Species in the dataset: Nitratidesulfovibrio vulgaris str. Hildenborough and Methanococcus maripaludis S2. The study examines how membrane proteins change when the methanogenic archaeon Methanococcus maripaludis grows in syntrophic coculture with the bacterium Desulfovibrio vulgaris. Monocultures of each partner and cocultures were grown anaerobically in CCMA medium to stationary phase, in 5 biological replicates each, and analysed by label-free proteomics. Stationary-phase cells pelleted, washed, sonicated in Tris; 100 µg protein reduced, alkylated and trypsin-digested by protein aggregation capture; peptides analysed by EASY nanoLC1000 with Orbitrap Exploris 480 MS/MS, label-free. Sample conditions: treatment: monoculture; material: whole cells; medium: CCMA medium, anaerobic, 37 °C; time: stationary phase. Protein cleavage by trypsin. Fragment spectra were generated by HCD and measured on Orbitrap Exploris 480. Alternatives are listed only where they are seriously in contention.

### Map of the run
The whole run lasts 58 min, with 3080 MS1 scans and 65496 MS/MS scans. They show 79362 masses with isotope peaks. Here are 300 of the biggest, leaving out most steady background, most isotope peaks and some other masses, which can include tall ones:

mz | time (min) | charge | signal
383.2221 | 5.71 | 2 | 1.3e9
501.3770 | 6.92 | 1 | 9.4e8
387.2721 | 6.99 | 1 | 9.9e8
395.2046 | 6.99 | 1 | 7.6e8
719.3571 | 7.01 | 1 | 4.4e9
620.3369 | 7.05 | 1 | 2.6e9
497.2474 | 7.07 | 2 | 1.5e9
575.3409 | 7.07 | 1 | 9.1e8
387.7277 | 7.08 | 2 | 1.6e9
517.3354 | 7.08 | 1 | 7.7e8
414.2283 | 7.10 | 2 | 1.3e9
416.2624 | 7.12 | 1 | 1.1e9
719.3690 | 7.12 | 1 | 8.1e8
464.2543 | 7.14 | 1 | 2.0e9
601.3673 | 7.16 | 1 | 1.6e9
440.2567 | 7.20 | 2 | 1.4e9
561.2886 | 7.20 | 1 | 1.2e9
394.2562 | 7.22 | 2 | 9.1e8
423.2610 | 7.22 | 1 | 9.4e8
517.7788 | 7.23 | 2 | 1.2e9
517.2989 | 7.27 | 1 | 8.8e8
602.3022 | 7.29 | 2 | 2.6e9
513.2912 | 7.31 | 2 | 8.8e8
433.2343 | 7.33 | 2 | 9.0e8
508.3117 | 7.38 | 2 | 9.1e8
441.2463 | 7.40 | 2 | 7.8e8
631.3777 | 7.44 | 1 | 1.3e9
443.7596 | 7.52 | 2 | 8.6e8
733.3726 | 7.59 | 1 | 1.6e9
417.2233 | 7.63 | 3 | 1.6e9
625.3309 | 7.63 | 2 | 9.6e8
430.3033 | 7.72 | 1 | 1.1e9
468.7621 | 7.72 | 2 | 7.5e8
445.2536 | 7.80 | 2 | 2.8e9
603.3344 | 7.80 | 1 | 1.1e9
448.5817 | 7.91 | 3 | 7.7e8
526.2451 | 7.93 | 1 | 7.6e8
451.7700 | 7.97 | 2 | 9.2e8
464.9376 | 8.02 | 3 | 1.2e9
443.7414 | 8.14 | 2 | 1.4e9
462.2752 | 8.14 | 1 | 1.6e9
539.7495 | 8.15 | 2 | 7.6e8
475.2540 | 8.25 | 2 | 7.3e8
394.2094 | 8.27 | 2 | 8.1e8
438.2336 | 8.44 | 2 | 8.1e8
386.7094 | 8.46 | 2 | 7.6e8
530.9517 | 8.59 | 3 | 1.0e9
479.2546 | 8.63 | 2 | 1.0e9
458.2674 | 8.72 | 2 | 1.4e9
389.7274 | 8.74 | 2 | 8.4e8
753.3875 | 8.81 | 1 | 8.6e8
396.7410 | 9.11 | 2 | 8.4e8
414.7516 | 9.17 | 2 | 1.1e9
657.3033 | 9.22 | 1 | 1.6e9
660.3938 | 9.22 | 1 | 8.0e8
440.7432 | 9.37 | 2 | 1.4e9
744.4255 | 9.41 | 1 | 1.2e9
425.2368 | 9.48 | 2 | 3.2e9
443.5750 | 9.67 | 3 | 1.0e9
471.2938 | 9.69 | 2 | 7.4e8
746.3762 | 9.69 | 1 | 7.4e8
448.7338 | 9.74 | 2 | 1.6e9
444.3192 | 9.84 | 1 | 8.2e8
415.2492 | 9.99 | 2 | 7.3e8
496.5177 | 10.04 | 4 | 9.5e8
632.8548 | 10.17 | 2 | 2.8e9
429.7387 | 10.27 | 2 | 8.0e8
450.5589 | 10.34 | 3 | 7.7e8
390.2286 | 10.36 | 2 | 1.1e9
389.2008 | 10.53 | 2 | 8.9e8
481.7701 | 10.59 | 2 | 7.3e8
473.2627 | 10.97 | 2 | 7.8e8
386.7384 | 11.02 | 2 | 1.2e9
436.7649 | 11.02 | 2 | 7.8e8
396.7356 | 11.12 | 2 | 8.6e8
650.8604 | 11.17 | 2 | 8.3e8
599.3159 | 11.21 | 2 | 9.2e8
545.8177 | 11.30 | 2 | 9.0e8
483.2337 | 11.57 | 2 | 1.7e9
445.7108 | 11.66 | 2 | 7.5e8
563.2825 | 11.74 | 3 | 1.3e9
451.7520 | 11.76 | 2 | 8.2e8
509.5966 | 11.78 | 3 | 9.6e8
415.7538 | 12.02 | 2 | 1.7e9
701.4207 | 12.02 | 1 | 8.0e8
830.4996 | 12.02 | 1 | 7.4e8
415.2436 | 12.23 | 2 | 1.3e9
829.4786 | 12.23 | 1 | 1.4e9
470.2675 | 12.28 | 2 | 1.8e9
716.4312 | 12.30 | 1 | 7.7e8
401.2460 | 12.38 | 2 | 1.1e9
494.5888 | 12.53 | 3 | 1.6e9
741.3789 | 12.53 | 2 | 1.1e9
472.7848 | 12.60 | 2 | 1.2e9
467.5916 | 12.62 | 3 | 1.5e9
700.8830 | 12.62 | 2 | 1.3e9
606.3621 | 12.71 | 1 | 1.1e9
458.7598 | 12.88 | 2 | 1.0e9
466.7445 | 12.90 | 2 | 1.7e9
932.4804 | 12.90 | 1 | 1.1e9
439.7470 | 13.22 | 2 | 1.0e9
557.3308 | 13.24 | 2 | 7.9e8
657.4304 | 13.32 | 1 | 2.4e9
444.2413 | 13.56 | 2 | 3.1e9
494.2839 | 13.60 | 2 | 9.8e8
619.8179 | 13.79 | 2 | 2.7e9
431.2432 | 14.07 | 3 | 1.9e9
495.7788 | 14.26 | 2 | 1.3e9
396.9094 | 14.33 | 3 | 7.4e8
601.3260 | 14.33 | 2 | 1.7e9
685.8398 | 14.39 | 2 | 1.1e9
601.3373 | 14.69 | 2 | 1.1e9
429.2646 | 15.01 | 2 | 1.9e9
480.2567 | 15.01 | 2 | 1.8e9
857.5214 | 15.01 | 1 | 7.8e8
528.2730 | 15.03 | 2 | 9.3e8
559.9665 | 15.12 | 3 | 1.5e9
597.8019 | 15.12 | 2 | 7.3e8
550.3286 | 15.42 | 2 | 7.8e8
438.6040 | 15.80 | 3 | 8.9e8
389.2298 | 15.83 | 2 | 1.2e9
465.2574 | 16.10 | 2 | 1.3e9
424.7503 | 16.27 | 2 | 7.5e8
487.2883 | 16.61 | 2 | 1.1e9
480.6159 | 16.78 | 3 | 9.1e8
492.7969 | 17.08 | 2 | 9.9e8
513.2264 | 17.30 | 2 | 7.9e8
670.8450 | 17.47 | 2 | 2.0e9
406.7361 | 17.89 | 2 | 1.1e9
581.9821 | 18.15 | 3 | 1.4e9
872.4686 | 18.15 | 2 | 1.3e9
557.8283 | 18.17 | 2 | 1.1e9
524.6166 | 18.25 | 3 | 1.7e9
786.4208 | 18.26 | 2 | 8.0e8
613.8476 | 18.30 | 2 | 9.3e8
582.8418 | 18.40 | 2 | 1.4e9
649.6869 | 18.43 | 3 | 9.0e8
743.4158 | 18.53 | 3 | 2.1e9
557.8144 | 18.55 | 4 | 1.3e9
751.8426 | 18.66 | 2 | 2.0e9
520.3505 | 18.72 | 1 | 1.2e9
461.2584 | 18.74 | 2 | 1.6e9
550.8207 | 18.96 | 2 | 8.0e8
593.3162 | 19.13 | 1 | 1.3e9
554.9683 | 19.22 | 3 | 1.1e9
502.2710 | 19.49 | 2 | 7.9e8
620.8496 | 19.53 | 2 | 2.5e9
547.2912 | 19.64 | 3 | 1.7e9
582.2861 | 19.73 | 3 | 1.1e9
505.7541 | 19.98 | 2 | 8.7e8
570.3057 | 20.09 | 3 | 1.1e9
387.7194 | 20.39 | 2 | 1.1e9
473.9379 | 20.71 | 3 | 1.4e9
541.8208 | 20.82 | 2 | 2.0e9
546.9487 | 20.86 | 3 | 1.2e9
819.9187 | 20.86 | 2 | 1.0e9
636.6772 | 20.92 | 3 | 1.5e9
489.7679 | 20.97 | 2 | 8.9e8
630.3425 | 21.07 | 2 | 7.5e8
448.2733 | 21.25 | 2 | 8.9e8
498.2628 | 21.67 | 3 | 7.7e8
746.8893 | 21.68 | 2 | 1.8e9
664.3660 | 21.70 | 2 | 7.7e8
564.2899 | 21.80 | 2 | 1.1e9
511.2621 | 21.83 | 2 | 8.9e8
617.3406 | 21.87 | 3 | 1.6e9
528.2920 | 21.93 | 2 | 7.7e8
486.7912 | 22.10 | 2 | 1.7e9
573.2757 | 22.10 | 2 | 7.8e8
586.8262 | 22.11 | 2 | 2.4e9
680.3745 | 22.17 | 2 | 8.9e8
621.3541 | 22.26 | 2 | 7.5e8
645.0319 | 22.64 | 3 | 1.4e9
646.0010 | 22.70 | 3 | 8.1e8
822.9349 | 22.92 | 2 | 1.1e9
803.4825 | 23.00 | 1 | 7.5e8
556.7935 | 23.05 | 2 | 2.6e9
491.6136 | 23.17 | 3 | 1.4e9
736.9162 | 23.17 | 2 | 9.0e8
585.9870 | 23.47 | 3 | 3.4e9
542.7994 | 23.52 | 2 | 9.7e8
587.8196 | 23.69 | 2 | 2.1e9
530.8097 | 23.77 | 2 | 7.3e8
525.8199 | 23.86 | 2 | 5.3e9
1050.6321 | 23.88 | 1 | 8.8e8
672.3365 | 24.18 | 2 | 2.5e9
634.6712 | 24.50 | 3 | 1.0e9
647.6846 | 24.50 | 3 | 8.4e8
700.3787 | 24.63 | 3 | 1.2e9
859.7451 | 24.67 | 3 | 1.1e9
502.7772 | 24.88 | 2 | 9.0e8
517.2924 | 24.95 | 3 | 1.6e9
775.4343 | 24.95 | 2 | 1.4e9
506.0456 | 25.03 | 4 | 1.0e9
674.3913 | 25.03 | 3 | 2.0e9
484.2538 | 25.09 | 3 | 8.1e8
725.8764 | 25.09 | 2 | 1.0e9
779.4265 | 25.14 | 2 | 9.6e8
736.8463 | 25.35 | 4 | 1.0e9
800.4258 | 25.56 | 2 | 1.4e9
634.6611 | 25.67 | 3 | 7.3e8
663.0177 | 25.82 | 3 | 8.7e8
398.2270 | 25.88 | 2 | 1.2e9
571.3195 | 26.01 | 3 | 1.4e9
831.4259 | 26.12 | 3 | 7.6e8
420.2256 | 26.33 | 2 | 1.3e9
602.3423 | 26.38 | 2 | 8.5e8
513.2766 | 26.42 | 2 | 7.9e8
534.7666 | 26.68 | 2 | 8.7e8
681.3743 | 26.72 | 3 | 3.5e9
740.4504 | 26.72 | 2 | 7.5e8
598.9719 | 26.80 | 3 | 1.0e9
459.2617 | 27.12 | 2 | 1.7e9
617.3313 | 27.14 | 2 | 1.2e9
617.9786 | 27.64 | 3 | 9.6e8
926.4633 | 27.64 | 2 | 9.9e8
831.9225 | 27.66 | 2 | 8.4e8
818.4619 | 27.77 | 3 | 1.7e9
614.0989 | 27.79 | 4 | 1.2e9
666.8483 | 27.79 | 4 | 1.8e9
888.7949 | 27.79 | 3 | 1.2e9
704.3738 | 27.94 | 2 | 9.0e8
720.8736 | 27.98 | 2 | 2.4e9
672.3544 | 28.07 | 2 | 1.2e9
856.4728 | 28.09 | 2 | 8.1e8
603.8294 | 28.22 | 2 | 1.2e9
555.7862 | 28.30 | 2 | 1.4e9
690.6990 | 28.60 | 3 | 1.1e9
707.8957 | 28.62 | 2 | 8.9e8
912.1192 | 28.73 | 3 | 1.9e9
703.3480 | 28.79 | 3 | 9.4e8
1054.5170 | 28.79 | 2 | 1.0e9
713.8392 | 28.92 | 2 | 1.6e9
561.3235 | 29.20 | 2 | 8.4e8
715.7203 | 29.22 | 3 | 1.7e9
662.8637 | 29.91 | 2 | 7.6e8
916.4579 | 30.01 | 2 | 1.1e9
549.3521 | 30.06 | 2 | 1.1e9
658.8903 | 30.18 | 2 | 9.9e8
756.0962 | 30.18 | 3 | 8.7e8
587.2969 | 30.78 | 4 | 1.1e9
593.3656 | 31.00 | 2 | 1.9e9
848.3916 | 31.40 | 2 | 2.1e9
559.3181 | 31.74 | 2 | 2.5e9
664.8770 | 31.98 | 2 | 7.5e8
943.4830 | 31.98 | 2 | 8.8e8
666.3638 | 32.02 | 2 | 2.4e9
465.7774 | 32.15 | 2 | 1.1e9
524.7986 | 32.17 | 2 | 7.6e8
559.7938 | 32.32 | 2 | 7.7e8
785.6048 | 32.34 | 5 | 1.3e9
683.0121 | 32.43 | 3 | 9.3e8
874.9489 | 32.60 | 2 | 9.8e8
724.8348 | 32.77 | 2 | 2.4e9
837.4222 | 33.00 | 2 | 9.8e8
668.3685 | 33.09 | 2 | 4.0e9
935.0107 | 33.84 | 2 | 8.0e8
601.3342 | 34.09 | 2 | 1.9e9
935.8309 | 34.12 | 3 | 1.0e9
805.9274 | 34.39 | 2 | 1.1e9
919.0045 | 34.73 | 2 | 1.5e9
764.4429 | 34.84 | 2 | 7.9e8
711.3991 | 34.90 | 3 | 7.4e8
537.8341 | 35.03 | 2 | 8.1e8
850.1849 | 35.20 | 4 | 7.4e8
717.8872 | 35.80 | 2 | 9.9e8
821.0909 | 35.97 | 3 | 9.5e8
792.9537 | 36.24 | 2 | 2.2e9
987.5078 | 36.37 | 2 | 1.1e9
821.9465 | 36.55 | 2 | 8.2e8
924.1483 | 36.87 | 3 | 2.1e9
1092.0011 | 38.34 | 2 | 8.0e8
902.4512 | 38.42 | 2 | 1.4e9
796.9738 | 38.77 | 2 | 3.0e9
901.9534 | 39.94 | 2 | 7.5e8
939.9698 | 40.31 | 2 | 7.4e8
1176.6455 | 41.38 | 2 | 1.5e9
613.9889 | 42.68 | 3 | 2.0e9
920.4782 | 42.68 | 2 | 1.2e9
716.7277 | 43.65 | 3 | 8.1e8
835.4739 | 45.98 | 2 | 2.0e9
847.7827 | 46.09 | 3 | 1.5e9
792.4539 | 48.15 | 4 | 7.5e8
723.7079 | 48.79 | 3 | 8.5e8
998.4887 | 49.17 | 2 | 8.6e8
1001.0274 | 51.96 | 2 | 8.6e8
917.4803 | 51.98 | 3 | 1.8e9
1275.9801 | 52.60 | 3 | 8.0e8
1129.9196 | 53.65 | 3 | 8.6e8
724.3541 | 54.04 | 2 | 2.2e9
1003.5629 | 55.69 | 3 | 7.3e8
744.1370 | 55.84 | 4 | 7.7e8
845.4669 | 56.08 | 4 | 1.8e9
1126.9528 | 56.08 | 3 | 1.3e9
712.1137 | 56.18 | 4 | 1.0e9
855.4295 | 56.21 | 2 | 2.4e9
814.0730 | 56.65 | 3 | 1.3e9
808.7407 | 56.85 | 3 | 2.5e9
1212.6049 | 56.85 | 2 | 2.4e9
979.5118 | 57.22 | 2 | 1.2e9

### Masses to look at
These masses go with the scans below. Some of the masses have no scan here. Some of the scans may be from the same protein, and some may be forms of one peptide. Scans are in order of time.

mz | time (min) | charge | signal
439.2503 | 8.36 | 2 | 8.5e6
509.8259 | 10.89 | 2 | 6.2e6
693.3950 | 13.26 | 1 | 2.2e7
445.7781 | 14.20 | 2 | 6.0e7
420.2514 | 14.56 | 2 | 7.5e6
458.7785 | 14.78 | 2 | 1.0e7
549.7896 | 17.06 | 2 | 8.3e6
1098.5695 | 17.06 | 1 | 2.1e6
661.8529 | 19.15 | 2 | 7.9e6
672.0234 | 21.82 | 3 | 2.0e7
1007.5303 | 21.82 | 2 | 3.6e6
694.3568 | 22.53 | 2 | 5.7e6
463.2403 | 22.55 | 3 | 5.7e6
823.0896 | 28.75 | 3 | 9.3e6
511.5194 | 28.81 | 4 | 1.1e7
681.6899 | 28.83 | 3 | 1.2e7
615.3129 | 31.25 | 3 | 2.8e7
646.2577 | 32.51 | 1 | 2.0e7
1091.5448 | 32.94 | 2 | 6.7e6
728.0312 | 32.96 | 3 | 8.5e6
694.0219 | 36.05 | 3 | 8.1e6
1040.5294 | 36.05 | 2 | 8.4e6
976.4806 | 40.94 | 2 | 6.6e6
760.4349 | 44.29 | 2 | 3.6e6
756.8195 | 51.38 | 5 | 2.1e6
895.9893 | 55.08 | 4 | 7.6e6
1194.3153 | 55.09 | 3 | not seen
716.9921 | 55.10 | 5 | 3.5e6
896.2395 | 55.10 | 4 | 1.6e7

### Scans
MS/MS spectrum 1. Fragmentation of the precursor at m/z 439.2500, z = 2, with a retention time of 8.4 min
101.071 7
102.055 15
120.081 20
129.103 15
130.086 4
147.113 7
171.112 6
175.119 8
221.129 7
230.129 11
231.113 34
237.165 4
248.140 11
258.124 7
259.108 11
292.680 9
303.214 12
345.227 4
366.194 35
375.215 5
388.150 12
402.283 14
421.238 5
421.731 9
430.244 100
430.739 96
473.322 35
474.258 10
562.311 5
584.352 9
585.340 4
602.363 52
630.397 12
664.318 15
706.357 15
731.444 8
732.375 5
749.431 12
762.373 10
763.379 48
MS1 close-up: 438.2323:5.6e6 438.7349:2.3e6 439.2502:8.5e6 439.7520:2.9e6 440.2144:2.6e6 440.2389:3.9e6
Best match: QFEAVRK - 0.99
Annotation: 147.113: y1, 303.214: y2, 402.283: y3, 473.322: y4, 237.165: y4++, 602.363: y5, 749.431: y6, 375.215: y6++, 366.194: b6++, 129.103: y1-H2O, 130.086: y1-NH3, 584.352: y5-H2O, 585.340: y5-NH3, 292.680: y5-H2O++, 258.124: b2-H2O, 259.108: b2-NH3, 388.150: b3-NH3, 101.071: a1, 248.140: a2, 430.244: prec-H2O++, 430.739: prec-NH3++, 171.112: int AV, 102.055: E immonium, 120.081: F immonium

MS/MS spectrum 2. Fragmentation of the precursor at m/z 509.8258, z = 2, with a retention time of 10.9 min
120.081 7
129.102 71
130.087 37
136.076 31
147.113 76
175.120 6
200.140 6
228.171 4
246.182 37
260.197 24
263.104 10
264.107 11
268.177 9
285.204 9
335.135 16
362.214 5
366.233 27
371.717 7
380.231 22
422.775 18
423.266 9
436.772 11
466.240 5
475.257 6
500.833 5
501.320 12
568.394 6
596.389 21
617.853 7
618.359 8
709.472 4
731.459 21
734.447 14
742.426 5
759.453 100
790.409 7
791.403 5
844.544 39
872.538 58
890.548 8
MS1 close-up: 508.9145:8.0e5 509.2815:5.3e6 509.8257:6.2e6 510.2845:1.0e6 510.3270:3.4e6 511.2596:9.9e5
Best match: KRPTLYIK - 0.99
Annotation: 147.113: y1, 260.197: y2, 734.447: y6, 890.548: y7, 285.204: b2, 596.389: b5, 759.453: b6, 380.231: b6++, 872.538: b7, 436.772: b7++, 129.102: y1-H2O, 130.087: y1-NH3, 268.177: b2-NH3, 742.426: b6-NH3, 371.717: b6-NH3++, 568.394: a5, 731.459: a6, 844.544: a7, 475.257: int PTLY, 136.076: Y immonium

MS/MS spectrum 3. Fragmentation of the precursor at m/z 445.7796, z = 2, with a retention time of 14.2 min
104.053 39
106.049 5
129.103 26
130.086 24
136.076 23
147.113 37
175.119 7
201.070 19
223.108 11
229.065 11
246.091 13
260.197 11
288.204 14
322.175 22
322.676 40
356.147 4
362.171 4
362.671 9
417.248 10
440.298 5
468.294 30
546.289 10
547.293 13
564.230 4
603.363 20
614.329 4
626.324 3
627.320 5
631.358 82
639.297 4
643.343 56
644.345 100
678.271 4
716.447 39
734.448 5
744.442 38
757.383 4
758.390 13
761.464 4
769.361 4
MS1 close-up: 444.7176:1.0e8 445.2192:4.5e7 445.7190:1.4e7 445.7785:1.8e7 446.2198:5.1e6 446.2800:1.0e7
Compared with scan 2, this peptide measures about 128.09 Da lighter. Shared peaks include that scan's y1, y2 and y6. Moved by the same mass: that scan's b5 to 468.294 (b4 here), b6 to 631.358 (b5 here), b7 to 744.442 (b6 here).
Best match: RPTLYIK - 0.98
Annotation: 147.113: y1, 260.197: y2, 734.448: y6, 468.294: b4, 631.358: b5, 744.442: b6, 129.103: y1-H2O, 130.086: y1-NH3, 614.329: b5-NH3, 440.298: a4, 603.363: a5, 716.447: a6, 136.076: Y immonium
Probable co-eluting peptide: MNPEEIR (2+), giving 175.119: y1, 246.091: b2, 288.204: y2, 417.248: y3, 546.289: y4, 643.343: y5, 757.383: y6

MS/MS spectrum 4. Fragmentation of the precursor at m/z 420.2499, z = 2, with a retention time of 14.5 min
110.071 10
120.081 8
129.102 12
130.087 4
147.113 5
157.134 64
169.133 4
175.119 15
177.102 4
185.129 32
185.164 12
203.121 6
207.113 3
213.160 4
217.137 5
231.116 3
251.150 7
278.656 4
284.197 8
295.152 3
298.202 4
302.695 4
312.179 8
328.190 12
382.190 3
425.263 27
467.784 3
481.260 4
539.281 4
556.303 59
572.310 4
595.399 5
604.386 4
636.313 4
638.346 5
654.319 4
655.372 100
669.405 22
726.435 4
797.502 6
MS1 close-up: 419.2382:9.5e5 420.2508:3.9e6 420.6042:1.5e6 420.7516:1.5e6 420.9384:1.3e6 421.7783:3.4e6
Best match: AIVMIHR - 0.99
Annotation: 175.119: y1, 312.179: y2, 425.263: y3, 556.303: y4, 278.656: y4++, 655.372: y5, 328.190: y5++, 185.129: b2, 284.197: b3, 295.152: y2-NH3, 539.281: y4-NH3, 638.346: y5-NH3, 157.134: a2, 185.164: int IV-CO, 203.121: int VM-CO, 213.160: int IV, 231.116: int VM, 251.150: int IH, 382.190: int MIH, 481.260: int VMIH, 110.071: H immonium

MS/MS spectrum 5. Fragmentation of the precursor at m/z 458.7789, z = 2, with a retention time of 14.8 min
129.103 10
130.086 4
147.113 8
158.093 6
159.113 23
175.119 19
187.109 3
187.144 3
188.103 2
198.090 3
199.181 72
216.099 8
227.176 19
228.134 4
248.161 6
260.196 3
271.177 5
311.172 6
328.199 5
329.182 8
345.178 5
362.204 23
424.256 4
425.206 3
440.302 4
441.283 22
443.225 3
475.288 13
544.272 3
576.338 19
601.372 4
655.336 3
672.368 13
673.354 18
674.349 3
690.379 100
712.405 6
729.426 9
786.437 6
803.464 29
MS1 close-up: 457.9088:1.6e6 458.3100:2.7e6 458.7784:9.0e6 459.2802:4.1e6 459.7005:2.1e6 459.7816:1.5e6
Best match: IINTINTK - 0.75; alternatively LLNTINTK - 0.25
Leucine and isoleucine cannot be told apart here.
Annotation under the best match: 147.113: y1, 248.161: y2, 362.204: y3, 475.288: y4, 576.338: y5, 690.379: y6, 803.464: y7, 227.176: b2, 129.103: y1-H2O, 130.086: y1-NH3, 345.178: y3-NH3, 672.368: y6-H2O, 673.354: y6-NH3, 786.437: y7-NH3, 424.256: b4-H2O, 199.181: a2, 188.103: int NT-CO, 198.090: int NT-H2O, 216.099: int NT, 228.134: int IN, 311.172: int INT-H2O, 329.182: int INT, 443.225: int NTIN

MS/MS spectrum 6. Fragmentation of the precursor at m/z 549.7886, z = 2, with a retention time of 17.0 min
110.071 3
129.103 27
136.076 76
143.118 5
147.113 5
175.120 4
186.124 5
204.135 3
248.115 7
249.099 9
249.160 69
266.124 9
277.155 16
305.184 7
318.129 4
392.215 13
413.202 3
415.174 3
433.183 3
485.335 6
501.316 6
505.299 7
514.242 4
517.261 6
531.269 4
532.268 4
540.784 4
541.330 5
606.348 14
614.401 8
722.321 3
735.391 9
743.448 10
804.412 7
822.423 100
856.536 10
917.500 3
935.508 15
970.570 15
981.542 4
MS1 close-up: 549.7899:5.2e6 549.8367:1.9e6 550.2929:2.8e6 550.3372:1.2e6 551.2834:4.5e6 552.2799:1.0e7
Best match: YLSETLSTGK - 0.99
Annotation: 147.113: y1, 204.135: y2, 305.184: y3, 392.215: y4, 505.299: y5, 606.348: y6, 735.391: y7, 822.423: y8, 935.508: y9, 277.155: b2, 129.103: y1-H2O, 186.124: y2-H2O, 804.412: y8-H2O, 917.500: y9-H2O, 249.160: a2, 540.784: prec-H2O++, 318.129: int SET, 136.076: Y immonium
Probable co-eluting peptide: KNLEIVGAVR (2+), giving 175.120: y1, 501.316: y5, 614.401: y6, 743.448: y7, 970.570: y9

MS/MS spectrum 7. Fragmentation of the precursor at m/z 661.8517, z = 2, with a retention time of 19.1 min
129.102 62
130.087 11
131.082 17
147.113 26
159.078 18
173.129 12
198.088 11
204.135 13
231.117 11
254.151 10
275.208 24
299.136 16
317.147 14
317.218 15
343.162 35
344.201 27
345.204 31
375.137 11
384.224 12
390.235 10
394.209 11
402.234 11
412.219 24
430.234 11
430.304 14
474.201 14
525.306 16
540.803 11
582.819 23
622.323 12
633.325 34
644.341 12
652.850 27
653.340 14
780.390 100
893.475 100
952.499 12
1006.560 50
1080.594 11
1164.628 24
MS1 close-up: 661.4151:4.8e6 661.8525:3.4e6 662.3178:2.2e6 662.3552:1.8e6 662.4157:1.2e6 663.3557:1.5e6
Best match: GTGTLLFNEDKK - 0.99
Annotation: 147.113: y1, 275.208: y2, 390.235: y3, 633.325: y5, 780.390: y6, 893.475: y7, 1006.560: y8, 1164.628: y10, 582.819: y10++, 159.078: b2, 317.147: b4, 430.234: b5, 129.102: y1-H2O, 130.087: y1-NH3, 198.088: b3-H2O, 299.136: b4-H2O, 412.219: b5-H2O, 525.306: b6-H2O, 131.082: a2, 402.234: a5, 652.850: prec-H2O++, 653.340: prec-NH3++

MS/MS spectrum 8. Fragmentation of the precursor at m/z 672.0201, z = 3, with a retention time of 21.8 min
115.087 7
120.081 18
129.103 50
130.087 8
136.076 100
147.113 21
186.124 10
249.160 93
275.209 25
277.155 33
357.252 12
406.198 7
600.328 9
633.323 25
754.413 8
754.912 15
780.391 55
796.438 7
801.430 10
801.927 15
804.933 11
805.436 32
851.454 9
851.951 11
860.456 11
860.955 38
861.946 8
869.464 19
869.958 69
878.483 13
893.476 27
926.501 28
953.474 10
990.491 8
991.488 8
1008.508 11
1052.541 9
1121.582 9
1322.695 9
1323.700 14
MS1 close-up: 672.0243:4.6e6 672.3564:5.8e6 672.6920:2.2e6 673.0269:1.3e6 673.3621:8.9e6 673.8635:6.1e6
Compared with scan 7, this peptide measures about 691.35 Da heavier. Recurring here: that scan's y1, y2, y5, y6 and y7. Moved by the same mass: scan 7's b4 to 1008.508 (b10 here), b5 to 1121.582 (b11 here).
Best match: YLETGKGTGTLLFNEDKK - 0.99
Annotation: 147.113: y1, 275.209: y2, 633.323: y5, 780.391: y6, 893.476: y7, 1322.695: y12, 754.413: y14++, 804.933: y15++, 869.464: y16++, 277.155: b2, 406.198: b3, 1008.508: b10, 1121.582: b11, 129.103: y1-H2O, 130.087: y1-NH3, 860.456: y16-H2O++, 990.491: b10-H2O, 249.160: a2, 186.124: int GK, 120.081: F immonium, 136.076: Y immonium, 991.488: b10-H2O M+1, 1323.700: y12 M+1

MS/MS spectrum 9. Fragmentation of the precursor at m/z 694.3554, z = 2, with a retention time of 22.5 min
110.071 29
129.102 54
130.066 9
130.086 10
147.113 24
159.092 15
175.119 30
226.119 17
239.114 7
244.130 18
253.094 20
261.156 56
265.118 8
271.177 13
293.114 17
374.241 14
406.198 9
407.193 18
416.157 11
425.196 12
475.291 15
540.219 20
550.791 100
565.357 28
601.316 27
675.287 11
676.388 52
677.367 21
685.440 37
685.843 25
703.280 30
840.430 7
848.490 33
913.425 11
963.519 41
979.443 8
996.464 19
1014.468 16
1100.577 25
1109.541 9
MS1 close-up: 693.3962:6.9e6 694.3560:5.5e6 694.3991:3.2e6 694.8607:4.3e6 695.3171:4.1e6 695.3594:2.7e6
Best match: WTHDYPLTINK - 0.99
Annotation: 147.113: y1, 261.156: y2, 374.241: y3, 475.291: y4, 848.490: y7, 963.519: y8, 1100.577: y9, 550.791: y9++, 601.316: y10++, 425.196: b3, 540.219: b4, 703.280: b5, 913.425: b7, 1014.468: b8, 129.102: y1-H2O, 130.086: y1-NH3, 244.130: y2-NH3, 996.464: b8-H2O, 1109.541: b9-H2O, 675.287: a5, 685.843: prec-NH3++, 239.114: int TH, 253.094: int HD, 416.157: int HDY, 110.071: H immonium, 159.092: W immonium

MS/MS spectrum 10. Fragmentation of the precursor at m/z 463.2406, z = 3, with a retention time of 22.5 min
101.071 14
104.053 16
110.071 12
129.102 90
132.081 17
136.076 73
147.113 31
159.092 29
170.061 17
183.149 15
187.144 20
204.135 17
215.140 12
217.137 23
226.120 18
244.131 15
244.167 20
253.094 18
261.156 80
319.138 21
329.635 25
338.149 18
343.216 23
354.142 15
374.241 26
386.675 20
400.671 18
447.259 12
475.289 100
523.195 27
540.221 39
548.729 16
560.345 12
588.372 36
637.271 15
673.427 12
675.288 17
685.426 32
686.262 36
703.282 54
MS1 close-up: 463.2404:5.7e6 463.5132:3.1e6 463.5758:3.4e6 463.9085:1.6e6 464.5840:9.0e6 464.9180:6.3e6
The same neutral mass as scan 9, at another charge and at about the same time. Recurring here: that scan's b4, b5, y1, y2, y3 and y4.
Best match: WTHDYPLTINK - 0.99
Annotation: 147.113: y1, 261.156: y2, 374.241: y3, 475.289: y4, 588.372: y5, 685.426: y6, 343.216: y6++, 540.221: b4, 703.282: b5, 400.671: b6++, 129.102: y1-H2O, 244.131: y2-NH3, 675.288: a5, 187.144: int LT-CO, 215.140: int LT, 253.094: int HD, 354.142: int THD, 110.071: H immonium, 136.076: Y immonium, 159.092: W immonium

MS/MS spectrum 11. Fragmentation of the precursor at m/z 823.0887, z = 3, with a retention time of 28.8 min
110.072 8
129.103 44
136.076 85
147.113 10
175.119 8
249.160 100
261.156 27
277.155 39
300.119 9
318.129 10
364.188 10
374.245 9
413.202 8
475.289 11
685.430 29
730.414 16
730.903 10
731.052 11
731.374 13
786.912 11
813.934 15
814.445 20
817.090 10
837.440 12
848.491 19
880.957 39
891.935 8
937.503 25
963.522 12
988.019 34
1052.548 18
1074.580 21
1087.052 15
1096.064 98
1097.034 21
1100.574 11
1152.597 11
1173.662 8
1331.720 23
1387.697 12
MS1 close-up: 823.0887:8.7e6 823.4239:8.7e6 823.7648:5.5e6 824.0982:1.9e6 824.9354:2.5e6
Relative to scan 10, this peptide measures about 1079.54 Da heavier. Recurring here: that scan's y1, y2, y3, y4 and y6.
Best match: YLSETLSTGKWTHDYPLTINK - 0.99
Annotation: 147.113: y1, 261.156: y2, 374.245: y3, 475.289: y4, 685.430: y6, 848.491: y7, 963.522: y8, 1100.574: y9, 1387.697: y11, 786.912: y13++, 837.440: y14++, 880.957: y15++, 937.503: y16++, 988.019: y17++, 1052.548: y18++, 1096.064: y19++, 1152.597: y20++, 277.155: b2, 364.188: b3, 891.935: b15++, 129.103: y1-H2O, 1087.052: y19-H2O++, 249.160: a2, 817.090: prec-H2O+++, 300.119: int SET-H2O, 318.129: int SET, 110.072: H immonium, 136.076: Y immonium

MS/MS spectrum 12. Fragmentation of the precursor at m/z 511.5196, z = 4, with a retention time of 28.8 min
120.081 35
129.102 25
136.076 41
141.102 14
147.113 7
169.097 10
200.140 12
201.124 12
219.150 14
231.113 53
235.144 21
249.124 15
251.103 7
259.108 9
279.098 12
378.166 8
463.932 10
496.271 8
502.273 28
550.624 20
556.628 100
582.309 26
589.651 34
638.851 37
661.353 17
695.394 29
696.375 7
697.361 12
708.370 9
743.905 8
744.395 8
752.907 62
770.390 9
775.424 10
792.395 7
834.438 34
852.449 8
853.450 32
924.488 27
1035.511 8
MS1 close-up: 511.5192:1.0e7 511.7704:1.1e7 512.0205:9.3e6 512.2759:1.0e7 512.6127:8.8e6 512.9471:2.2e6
Best match: EFVYDILKDKMGEEKAK - 0.99
Annotation: 147.113: y1, 661.353: y6, 792.395: y7, 1035.511: y9, 582.309: y10++, 638.851: y11++, 695.394: y12++, 463.932: y12+++, 752.907: y13++, 502.273: y13+++, 834.438: y14++, 556.628: y14+++, 589.651: y15+++, 129.102: y1-H2O, 200.140: y2-H2O, 201.124: y2-NH3, 743.905: y13-H2O++, 744.395: y13-NH3++, 259.108: b2-H2O, 249.124: a2, 251.103: int YD-CO, 279.098: int YD, 378.166: int VYD, 120.081: F immonium, 136.076: Y immonium

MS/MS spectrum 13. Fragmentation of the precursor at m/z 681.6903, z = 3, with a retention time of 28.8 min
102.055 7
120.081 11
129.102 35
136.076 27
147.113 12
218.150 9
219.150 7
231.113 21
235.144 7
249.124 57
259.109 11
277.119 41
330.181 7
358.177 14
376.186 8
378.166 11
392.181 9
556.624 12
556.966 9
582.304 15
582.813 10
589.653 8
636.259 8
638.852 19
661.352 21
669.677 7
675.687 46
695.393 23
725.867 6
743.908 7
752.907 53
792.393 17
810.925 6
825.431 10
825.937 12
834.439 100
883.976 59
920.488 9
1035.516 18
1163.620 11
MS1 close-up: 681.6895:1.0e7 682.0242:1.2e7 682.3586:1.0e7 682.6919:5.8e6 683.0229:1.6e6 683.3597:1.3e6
Same neutral mass as scan 12, at another charge and at about the same time. Recurring here: scan 12's y9, y10++, y11++, y12++, y13++, y14++, y14+++ and y15+++.
Best match: EFVYDILKDKMGEEKAK - 0.99
Annotation: 147.113: y1, 218.150: y2, 661.352: y6, 792.393: y7, 920.488: y8, 1035.516: y9, 1163.620: y10, 582.304: y10++, 638.852: y11++, 695.393: y12++, 752.907: y13++, 834.439: y14++, 556.624: y14+++, 883.976: y15++, 589.653: y15+++, 277.119: b2, 376.186: b3, 129.102: y1-H2O, 743.908: y13-H2O++, 825.431: y14-H2O++, 259.109: b2-H2O, 358.177: b3-H2O, 102.055: a1, 249.124: a2, 675.687: prec-H2O+++, 378.166: int VYD, 392.181: int YDI, 120.081: F immonium, 136.076: Y immonium, 825.937: y14-H2O++ M+1

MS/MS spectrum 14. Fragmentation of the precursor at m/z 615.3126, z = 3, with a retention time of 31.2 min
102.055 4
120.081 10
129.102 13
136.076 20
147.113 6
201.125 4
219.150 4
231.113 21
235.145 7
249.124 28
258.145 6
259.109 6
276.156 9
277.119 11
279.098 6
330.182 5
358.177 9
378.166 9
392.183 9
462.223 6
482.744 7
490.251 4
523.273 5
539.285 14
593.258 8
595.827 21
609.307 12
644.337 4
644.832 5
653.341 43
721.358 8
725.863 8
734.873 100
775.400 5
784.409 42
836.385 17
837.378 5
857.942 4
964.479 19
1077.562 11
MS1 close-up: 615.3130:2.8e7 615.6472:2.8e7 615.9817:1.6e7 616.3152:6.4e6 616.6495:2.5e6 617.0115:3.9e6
Relative to scan 13, this peptide measures about 199.13 Da lighter. Recurring here: scan 13's b2 and y1. Moved by the same mass: that scan's y6 to 462.223 (y4 here), y7 to 593.258 (y5 here), y8 to 721.358 (y6 here), y9 to 836.385 (y7 here), y10 to 964.479 (y8 here).
Best match: EFVYDILKDKMGEEK - 0.99
Annotation: 147.113: y1, 276.156: y2, 462.223: y4, 593.258: y5, 721.358: y6, 836.385: y7, 964.479: y8, 482.744: y8++, 1077.562: y9, 539.285: y9++, 595.827: y10++, 653.341: y11++, 734.873: y12++, 490.251: y12+++, 784.409: y13++, 523.273: y13+++, 857.942: y14++, 277.119: b2, 129.102: y1-H2O, 258.145: y2-H2O, 644.337: y11-H2O++, 644.832: y11-NH3++, 725.863: y12-H2O++, 775.400: y13-H2O++, 259.109: b2-H2O, 358.177: b3-H2O, 102.055: a1, 249.124: a2, 609.307: prec-H2O+++, 279.098: int YD, 378.166: int VYD, 392.183: int YDI, 120.081: F immonium, 136.076: Y immonium

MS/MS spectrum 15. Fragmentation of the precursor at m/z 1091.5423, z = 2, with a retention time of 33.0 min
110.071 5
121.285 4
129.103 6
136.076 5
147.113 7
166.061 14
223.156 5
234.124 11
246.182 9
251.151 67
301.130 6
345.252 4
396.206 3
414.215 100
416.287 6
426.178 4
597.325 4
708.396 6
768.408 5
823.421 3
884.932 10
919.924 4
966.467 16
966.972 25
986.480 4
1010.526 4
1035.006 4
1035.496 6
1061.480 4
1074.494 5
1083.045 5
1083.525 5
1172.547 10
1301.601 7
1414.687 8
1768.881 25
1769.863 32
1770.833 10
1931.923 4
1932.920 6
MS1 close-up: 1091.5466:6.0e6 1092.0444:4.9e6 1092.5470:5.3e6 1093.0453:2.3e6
Best match: IHYPGSILEGEYDYEAVVK - 0.99
Annotation: 147.113: y1, 246.182: y2, 345.252: y3, 416.287: y4, 708.396: y6, 823.421: y7, 986.480: y8, 1172.547: y10, 1301.601: y11, 1414.687: y12, 1768.881: y16, 884.932: y16++, 1931.923: y17, 966.467: y17++, 1035.006: y18++, 251.151: b2, 414.215: b3, 768.408: b7, 1010.526: b9, 129.103: y1-H2O, 396.206: b3-H2O, 223.156: a2, 1083.045: prec-NH3++, 301.130: int HY, 597.325: int PGSILE, 110.071: H immonium, 136.076: Y immonium, 966.972: y17++ M+1, 1932.920: y17 M+1

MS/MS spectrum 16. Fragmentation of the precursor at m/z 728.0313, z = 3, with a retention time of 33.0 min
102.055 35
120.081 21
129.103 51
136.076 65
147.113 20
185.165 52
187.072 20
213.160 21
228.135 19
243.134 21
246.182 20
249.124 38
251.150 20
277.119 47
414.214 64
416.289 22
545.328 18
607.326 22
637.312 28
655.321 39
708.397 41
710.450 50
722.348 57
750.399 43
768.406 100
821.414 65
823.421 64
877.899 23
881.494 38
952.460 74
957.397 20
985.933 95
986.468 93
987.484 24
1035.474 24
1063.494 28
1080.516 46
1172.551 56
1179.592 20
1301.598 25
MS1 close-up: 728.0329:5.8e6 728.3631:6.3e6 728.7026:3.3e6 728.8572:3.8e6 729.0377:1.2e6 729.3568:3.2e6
Same neutral mass as scan 15, at another charge and at about the same time. Shared peaks include that scan's b7, y1, y2, y4, y6, y7, y10 and y11.
Best match: IHYPGSILEGEYDYEAVVK - 0.99
Annotation: 147.113: y1, 246.182: y2, 416.289: y4, 545.328: y5, 708.397: y6, 823.421: y7, 1172.551: y10, 1301.598: y11, 251.150: b2, 414.214: b3, 655.321: b6, 768.406: b7, 881.494: b8, 129.103: y1-H2O, 637.312: b6-H2O, 750.399: b7-H2O, 722.348: prec-NH3+++, 187.072: int EG, 243.134: int LE, 102.055: E immonium, 136.076: Y immonium
Probable co-eluting peptide: EFVQMVDFANAGK (2+), giving 277.119: b2, 821.414: y8, 952.460: y9, 1080.516: y10, 1179.592: y11

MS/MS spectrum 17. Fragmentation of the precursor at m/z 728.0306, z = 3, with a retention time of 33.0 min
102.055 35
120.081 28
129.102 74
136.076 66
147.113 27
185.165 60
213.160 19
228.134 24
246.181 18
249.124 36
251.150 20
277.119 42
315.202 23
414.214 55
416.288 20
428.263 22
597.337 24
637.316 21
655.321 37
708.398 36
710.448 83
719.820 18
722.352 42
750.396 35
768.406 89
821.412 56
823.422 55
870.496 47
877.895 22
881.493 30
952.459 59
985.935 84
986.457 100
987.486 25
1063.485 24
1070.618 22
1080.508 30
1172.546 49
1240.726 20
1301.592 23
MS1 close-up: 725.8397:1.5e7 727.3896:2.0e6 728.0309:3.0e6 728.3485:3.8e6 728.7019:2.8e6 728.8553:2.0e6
The same neutral mass as scan 15, at another charge and at about the same time. Shared peaks include scan 15's b7, y1, y2, y4, y6, y7, y10 and y11.
Best match: IHYPGSILEGEYDYEAVVK - 0.99
Annotation: 147.113: y1, 246.181: y2, 416.288: y4, 708.398: y6, 823.422: y7, 1172.546: y10, 1301.592: y11, 251.150: b2, 414.214: b3, 655.321: b6, 768.406: b7, 881.493: b8, 129.102: y1-H2O, 637.316: b6-H2O, 750.396: b7-H2O, 722.352: prec-NH3+++, 102.055: E immonium, 136.076: Y immonium

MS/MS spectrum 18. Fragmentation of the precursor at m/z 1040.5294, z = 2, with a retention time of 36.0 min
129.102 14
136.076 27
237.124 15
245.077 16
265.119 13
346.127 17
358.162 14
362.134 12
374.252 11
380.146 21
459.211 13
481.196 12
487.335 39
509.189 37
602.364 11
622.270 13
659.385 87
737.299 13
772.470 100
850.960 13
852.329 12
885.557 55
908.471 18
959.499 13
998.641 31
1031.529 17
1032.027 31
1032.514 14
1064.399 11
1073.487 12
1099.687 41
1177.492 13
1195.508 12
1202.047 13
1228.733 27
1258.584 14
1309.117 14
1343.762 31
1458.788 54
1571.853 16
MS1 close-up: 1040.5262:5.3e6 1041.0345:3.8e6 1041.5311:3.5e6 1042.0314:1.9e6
Best match: YTDELDDETLILGDIARK - 0.99
Annotation: 374.252: y3, 487.335: y4, 602.364: y5, 659.385: y6, 772.470: y7, 885.557: y8, 998.641: y9, 1099.687: y10, 1228.733: y11, 1343.762: y12, 1458.788: y13, 1571.853: y14, 850.960: y15++, 908.471: y16++, 265.119: b2, 380.146: b3, 509.189: b4, 622.270: b5, 737.299: b6, 852.329: b7, 1195.508: b10, 129.102: y1-H2O, 362.134: b3-H2O, 1064.399: b9-H2O, 1177.492: b10-H2O, 237.124: a2, 481.196: a4, 1031.529: prec-H2O++, 1032.027: prec-NH3++, 245.077: int DE, 346.127: int TDE, 358.162: int DEL, 459.211: int TDEL, 136.076: Y immonium

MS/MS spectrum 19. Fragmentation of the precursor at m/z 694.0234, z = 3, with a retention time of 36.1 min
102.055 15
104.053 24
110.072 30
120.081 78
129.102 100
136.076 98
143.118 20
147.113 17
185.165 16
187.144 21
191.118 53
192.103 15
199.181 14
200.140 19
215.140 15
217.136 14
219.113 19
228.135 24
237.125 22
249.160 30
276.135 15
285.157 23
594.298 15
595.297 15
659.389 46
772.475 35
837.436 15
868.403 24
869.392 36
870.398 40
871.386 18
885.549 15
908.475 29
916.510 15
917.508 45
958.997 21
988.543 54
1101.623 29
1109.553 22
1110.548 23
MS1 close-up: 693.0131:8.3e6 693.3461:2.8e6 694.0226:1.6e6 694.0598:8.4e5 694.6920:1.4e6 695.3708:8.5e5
Same neutral mass as scan 18, at another charge and at about the same time. Shared peaks include that scan's y6, y7, y8 and y16++.
Best match: YTDELDDETLILGDIARK - 0.90
Annotation: 147.113: y1, 659.389: y6, 772.475: y7, 885.549: y8, 908.475: y16++, 958.997: y17++, 129.102: y1-H2O, 237.125: a2, 102.055: E immonium, 136.076: Y immonium

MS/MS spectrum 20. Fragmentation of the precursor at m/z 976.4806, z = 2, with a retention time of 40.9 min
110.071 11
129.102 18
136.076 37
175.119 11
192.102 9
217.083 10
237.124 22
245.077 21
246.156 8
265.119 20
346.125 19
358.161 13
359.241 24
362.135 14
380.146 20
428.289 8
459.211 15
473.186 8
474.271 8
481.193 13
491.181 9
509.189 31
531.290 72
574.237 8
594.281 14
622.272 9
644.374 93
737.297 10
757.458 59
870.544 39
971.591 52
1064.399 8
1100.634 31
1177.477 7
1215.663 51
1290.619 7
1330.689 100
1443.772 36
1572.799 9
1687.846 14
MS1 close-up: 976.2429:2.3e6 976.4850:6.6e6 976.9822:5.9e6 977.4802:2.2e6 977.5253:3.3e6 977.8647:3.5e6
Relative to scan 18, this peptide measures about 128.10 Da lighter. The peaks in common include scan 18's b2, b3, b4, b5 and b6. Moved by the same mass: that scan's y3 to 246.156 (y2 here), y4 to 359.241 (y3 here), y5 to 474.271 (y4 here), y6 to 531.290 (y5 here), y7 to 644.374 (y6 here).
Best match: YTDELDDETLILGDIAR - 0.99
Annotation: 175.119: y1, 246.156: y2, 359.241: y3, 474.271: y4, 531.290: y5, 644.374: y6, 757.458: y7, 870.544: y8, 971.591: y9, 1100.634: y10, 1215.663: y11, 1330.689: y12, 1443.772: y13, 1687.846: y15, 265.119: b2, 380.146: b3, 509.189: b4, 622.272: b5, 737.297: b6, 362.135: b3-H2O, 491.181: b4-H2O, 1064.399: b9-H2O, 237.124: a2, 481.193: a4, 594.281: a5, 217.083: int TD, 245.077: int DE, 346.125: int TDE, 358.161: int DEL, 459.211: int TDEL, 473.186: int DELD, 136.076: Y immonium

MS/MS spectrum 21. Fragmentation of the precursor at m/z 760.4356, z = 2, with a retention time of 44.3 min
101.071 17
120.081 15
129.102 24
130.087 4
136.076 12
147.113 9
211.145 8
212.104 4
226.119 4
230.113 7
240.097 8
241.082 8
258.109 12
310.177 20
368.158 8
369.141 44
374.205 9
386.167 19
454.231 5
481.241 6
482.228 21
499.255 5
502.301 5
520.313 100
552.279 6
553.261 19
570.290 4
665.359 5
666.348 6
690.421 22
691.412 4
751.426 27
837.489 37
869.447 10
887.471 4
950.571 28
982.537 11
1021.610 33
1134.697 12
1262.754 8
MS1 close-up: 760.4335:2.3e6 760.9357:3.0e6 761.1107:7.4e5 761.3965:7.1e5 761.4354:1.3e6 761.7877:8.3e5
Best match: QEQLALFGIPLYK - 0.99
Annotation: 147.113: y1, 310.177: y2, 520.313: y4, 690.421: y6, 837.489: y7, 950.571: y8, 1021.610: y9, 1134.697: y10, 1262.754: y11, 258.109: b2, 386.167: b3, 499.255: b4, 570.290: b5, 887.471: b8, 129.102: y1-H2O, 130.087: y1-NH3, 502.301: y4-H2O, 240.097: b2-H2O, 241.082: b2-NH3, 368.158: b3-H2O, 369.141: b3-NH3, 481.241: b4-H2O, 482.228: b4-NH3, 552.279: b5-H2O, 553.261: b5-NH3, 665.359: b6-H2O, 666.348: b6-NH3, 869.447: b8-H2O, 982.537: b9-H2O, 101.071: a1, 230.113: a2, 751.426: prec-H2O++, 211.145: int IP, 374.205: int PLY, 120.081: F immonium, 136.076: Y immonium

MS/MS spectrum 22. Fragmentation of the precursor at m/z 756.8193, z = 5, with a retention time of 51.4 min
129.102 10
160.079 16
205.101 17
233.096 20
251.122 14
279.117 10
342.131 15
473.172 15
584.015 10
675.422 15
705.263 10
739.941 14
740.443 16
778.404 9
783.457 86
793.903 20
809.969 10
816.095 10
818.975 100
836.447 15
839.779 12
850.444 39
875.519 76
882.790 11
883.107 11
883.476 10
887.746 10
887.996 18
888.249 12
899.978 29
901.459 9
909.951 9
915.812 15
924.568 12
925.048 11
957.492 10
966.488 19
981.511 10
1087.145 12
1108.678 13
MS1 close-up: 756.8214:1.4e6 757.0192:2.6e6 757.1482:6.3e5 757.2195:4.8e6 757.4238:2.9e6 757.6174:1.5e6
Best match: MTPEDMPIDLILHTPGGLVLASEQIAIALKEHKAK - 0.90
Annotation: 740.443: y6, 924.568: y8, 675.422: y12++, 739.941: y13++, 783.457: y14++, 818.975: y15++, 875.519: y16++, 584.015: y16+++, 925.048: y17++, 1087.145: y21++, 233.096: b2, 705.263: b6, 909.951: b17++, 966.488: b18++, 129.102: y1-H2O, 809.969: y15-H2O++, 957.492: b18-H2O++, 205.101: a2, 342.131: int PED, 473.172: int PEDM

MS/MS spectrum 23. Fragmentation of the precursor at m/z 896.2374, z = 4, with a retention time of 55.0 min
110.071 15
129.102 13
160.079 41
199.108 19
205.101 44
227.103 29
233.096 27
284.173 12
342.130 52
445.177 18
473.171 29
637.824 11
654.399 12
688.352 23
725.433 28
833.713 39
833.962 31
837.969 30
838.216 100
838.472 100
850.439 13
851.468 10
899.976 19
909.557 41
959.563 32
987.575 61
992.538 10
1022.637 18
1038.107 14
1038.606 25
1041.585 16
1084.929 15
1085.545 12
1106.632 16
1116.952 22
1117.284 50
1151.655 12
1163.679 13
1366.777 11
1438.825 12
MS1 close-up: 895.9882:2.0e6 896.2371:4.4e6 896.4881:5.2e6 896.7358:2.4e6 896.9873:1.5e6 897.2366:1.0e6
Best match: MTPEDMPIDLILHTPGGLVLASEQIAIALKEHK as its M+1 isotope - 0.90
Annotation: 284.173: y2, 654.399: y5, 725.433: y6, 909.557: y8, 1022.637: y9, 1366.777: y12, 987.575: y19++, 1038.107: y20++, 1106.632: y21++, 1438.825: y27++, 959.563: y27+++, 1041.585: y29+++, 1116.952: y31+++, 837.969: y31++++, 233.096: b2, 129.102: y1-H2O, 205.101: a2, 342.130: int PED, 473.171: int PEDM, 110.071: H immonium, 838.216: y31++++ M+1, 838.472: y31++++ M+2, 1038.606: y20++ M+1, 1117.284: y31+++ M+1

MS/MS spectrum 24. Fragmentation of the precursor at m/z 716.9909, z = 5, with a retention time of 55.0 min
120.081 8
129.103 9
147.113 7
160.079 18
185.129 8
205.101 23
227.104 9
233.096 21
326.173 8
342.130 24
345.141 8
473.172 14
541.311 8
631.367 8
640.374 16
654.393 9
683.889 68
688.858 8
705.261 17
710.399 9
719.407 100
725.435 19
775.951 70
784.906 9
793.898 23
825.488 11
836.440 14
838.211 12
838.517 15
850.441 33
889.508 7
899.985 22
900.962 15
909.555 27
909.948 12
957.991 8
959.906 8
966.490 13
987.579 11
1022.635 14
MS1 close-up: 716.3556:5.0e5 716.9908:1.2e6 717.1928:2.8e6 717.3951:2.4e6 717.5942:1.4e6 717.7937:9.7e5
Compared with scan 22, the neutral mass is about 199.14 Da lighter. Shared peaks include scan 22's b2, b6, b17++ and b18++. Shifted by that mass, divided by the ion's charge: that scan's y6 to 541.311 (y4 here), y8 to 725.435 (y6 here), y13++ to 640.374 (y11++ here), y14++ to 683.889 (y12++ here), y15++ to 719.407 (y13++ here).
Best match: MTPEDMPIDLILHTPGGLVLASEQIAIALKEHK - 0.99
Annotation: 147.113: y1, 541.311: y4, 654.393: y5, 725.435: y6, 838.517: y7, 909.555: y8, 1022.635: y9, 640.374: y11++, 683.889: y12++, 719.407: y13++, 775.951: y14++, 825.488: y15++, 987.579: y19++, 889.508: y25+++, 233.096: b2, 705.261: b6, 909.948: b17++, 966.490: b18++, 129.103: y1-H2O, 631.367: y11-H2O++, 710.399: y13-H2O++, 205.101: a2, 185.129: int LA, 227.104: int PE, 326.173: int PID, 342.130: int PED, 345.141: int SEQ, 473.172: int PEDM

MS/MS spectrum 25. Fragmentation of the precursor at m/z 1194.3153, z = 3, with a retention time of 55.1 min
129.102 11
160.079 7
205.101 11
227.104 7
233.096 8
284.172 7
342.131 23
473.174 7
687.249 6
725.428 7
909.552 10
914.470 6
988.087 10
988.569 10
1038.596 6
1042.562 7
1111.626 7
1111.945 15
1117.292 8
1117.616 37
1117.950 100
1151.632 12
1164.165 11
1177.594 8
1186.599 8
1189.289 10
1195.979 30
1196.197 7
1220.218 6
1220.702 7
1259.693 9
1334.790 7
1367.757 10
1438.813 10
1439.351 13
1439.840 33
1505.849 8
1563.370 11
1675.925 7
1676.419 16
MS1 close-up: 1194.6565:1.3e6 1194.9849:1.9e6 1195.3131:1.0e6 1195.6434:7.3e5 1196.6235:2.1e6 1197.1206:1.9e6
The same neutral mass as scan 24, at another charge and at about the same time. Shared peaks include scan 24's b2, y6 and y8.
Best match: MTPEDMPIDLILHTPGGLVLASEQIAIALKEHK - 0.60
Annotation: 284.172: y2, 725.428: y6, 909.552: y8, 233.096: b2, 129.102: y1-H2O, 687.249: b6-H2O, 205.101: a2

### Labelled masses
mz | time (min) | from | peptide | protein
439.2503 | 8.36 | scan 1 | QFEAVRK | ClpP class serine protease (Q6M194)
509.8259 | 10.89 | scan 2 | KRPTLYIK | Uncharacterized protein (Q6M169)
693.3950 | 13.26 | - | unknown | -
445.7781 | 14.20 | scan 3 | RPTLYIK | Uncharacterized protein (Q6M169)
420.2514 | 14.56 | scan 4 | AIVMIHR | ClpP class serine protease (Q6M194)
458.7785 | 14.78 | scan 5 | IINTINTK (I or L uncertain) | a variant or close relative of ClpP class serine protease (Q6M194)
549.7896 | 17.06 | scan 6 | YLSETLSTGK | ClpP class serine protease (Q6M194)
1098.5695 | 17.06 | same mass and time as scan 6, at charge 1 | YLSETLSTGK | ClpP class serine protease (Q6M194)
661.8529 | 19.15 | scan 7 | GTGTLLFNEDKK | Uncharacterized protein (Q6M169)
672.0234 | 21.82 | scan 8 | YLETGKGTGTLLFNEDKK | Uncharacterized protein (Q6M169)
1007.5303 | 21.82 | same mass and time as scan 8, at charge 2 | YLETGKGTGTLLFNEDKK | Uncharacterized protein (Q6M169)
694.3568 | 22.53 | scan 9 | WTHDYPLTINK | ClpP class serine protease (Q6M194)
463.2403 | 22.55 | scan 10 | WTHDYPLTINK | ClpP class serine protease (Q6M194)
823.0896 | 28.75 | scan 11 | YLSETLSTGKWTHDYPLTINK | ClpP class serine protease (Q6M194)
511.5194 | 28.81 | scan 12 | EFVYDILKDKMGEEKAK | ClpP class serine protease (Q6M194)
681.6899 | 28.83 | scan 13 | EFVYDILKDKMGEEKAK | ClpP class serine protease (Q6M194)
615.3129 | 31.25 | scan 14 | EFVYDILKDKMGEEK | ClpP class serine protease (Q6M194)
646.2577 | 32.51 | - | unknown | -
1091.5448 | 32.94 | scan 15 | IHYPGSILEGEYDYEAVVK | Uncharacterized protein (Q6M169)
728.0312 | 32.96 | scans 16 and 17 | IHYPGSILEGEYDYEAVVK | Uncharacterized protein (Q6M169)
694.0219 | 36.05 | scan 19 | YTDELDDETLILGDIARK | ClpP class serine protease (Q6M194)
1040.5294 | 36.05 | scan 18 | YTDELDDETLILGDIARK | ClpP class serine protease (Q6M194)
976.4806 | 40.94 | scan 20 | YTDELDDETLILGDIAR | ClpP class serine protease (Q6M194)
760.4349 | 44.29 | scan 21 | QEQLALFGIPLYK | ClpP class serine protease (Q6M194)
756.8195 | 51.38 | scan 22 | MTPEDMPIDLILHTPGGLVLASEQIAIALKEHKAK | ClpP class serine protease (Q6M194)
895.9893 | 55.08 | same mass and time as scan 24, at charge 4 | MTPEDMPIDLILHTPGGLVLASEQIAIALKEHK | ClpP class serine protease (Q6M194)
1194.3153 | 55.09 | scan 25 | MTPEDMPIDLILHTPGGLVLASEQIAIALKEHK (uncertain) | ClpP class serine protease (Q6M194), if the peptide is right
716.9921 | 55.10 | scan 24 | MTPEDMPIDLILHTPGGLVLASEQIAIALKEHK | ClpP class serine protease (Q6M194)
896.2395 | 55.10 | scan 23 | MTPEDMPIDLILHTPGGLVLASEQIAIALKEHK as its M+1 isotope | ClpP class serine protease (Q6M194)

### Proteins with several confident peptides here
- Scans 1, 4, 5, 6, 9, 10, 11, 12, 13, 14, 18, 19, 20, 21, 22, 23 and 24: 13 peptides of ClpP class serine protease (MMP0023, Q6M194) or of its close relatives. Scan 25 may belong here too.
- Scans 2, 3, 7, 8, 15, 16 and 17: 5 peptides of Uncharacterized protein (MMP0048, Q6M169). These scans cover residues 3-29 and 37-54 of its 90 residues.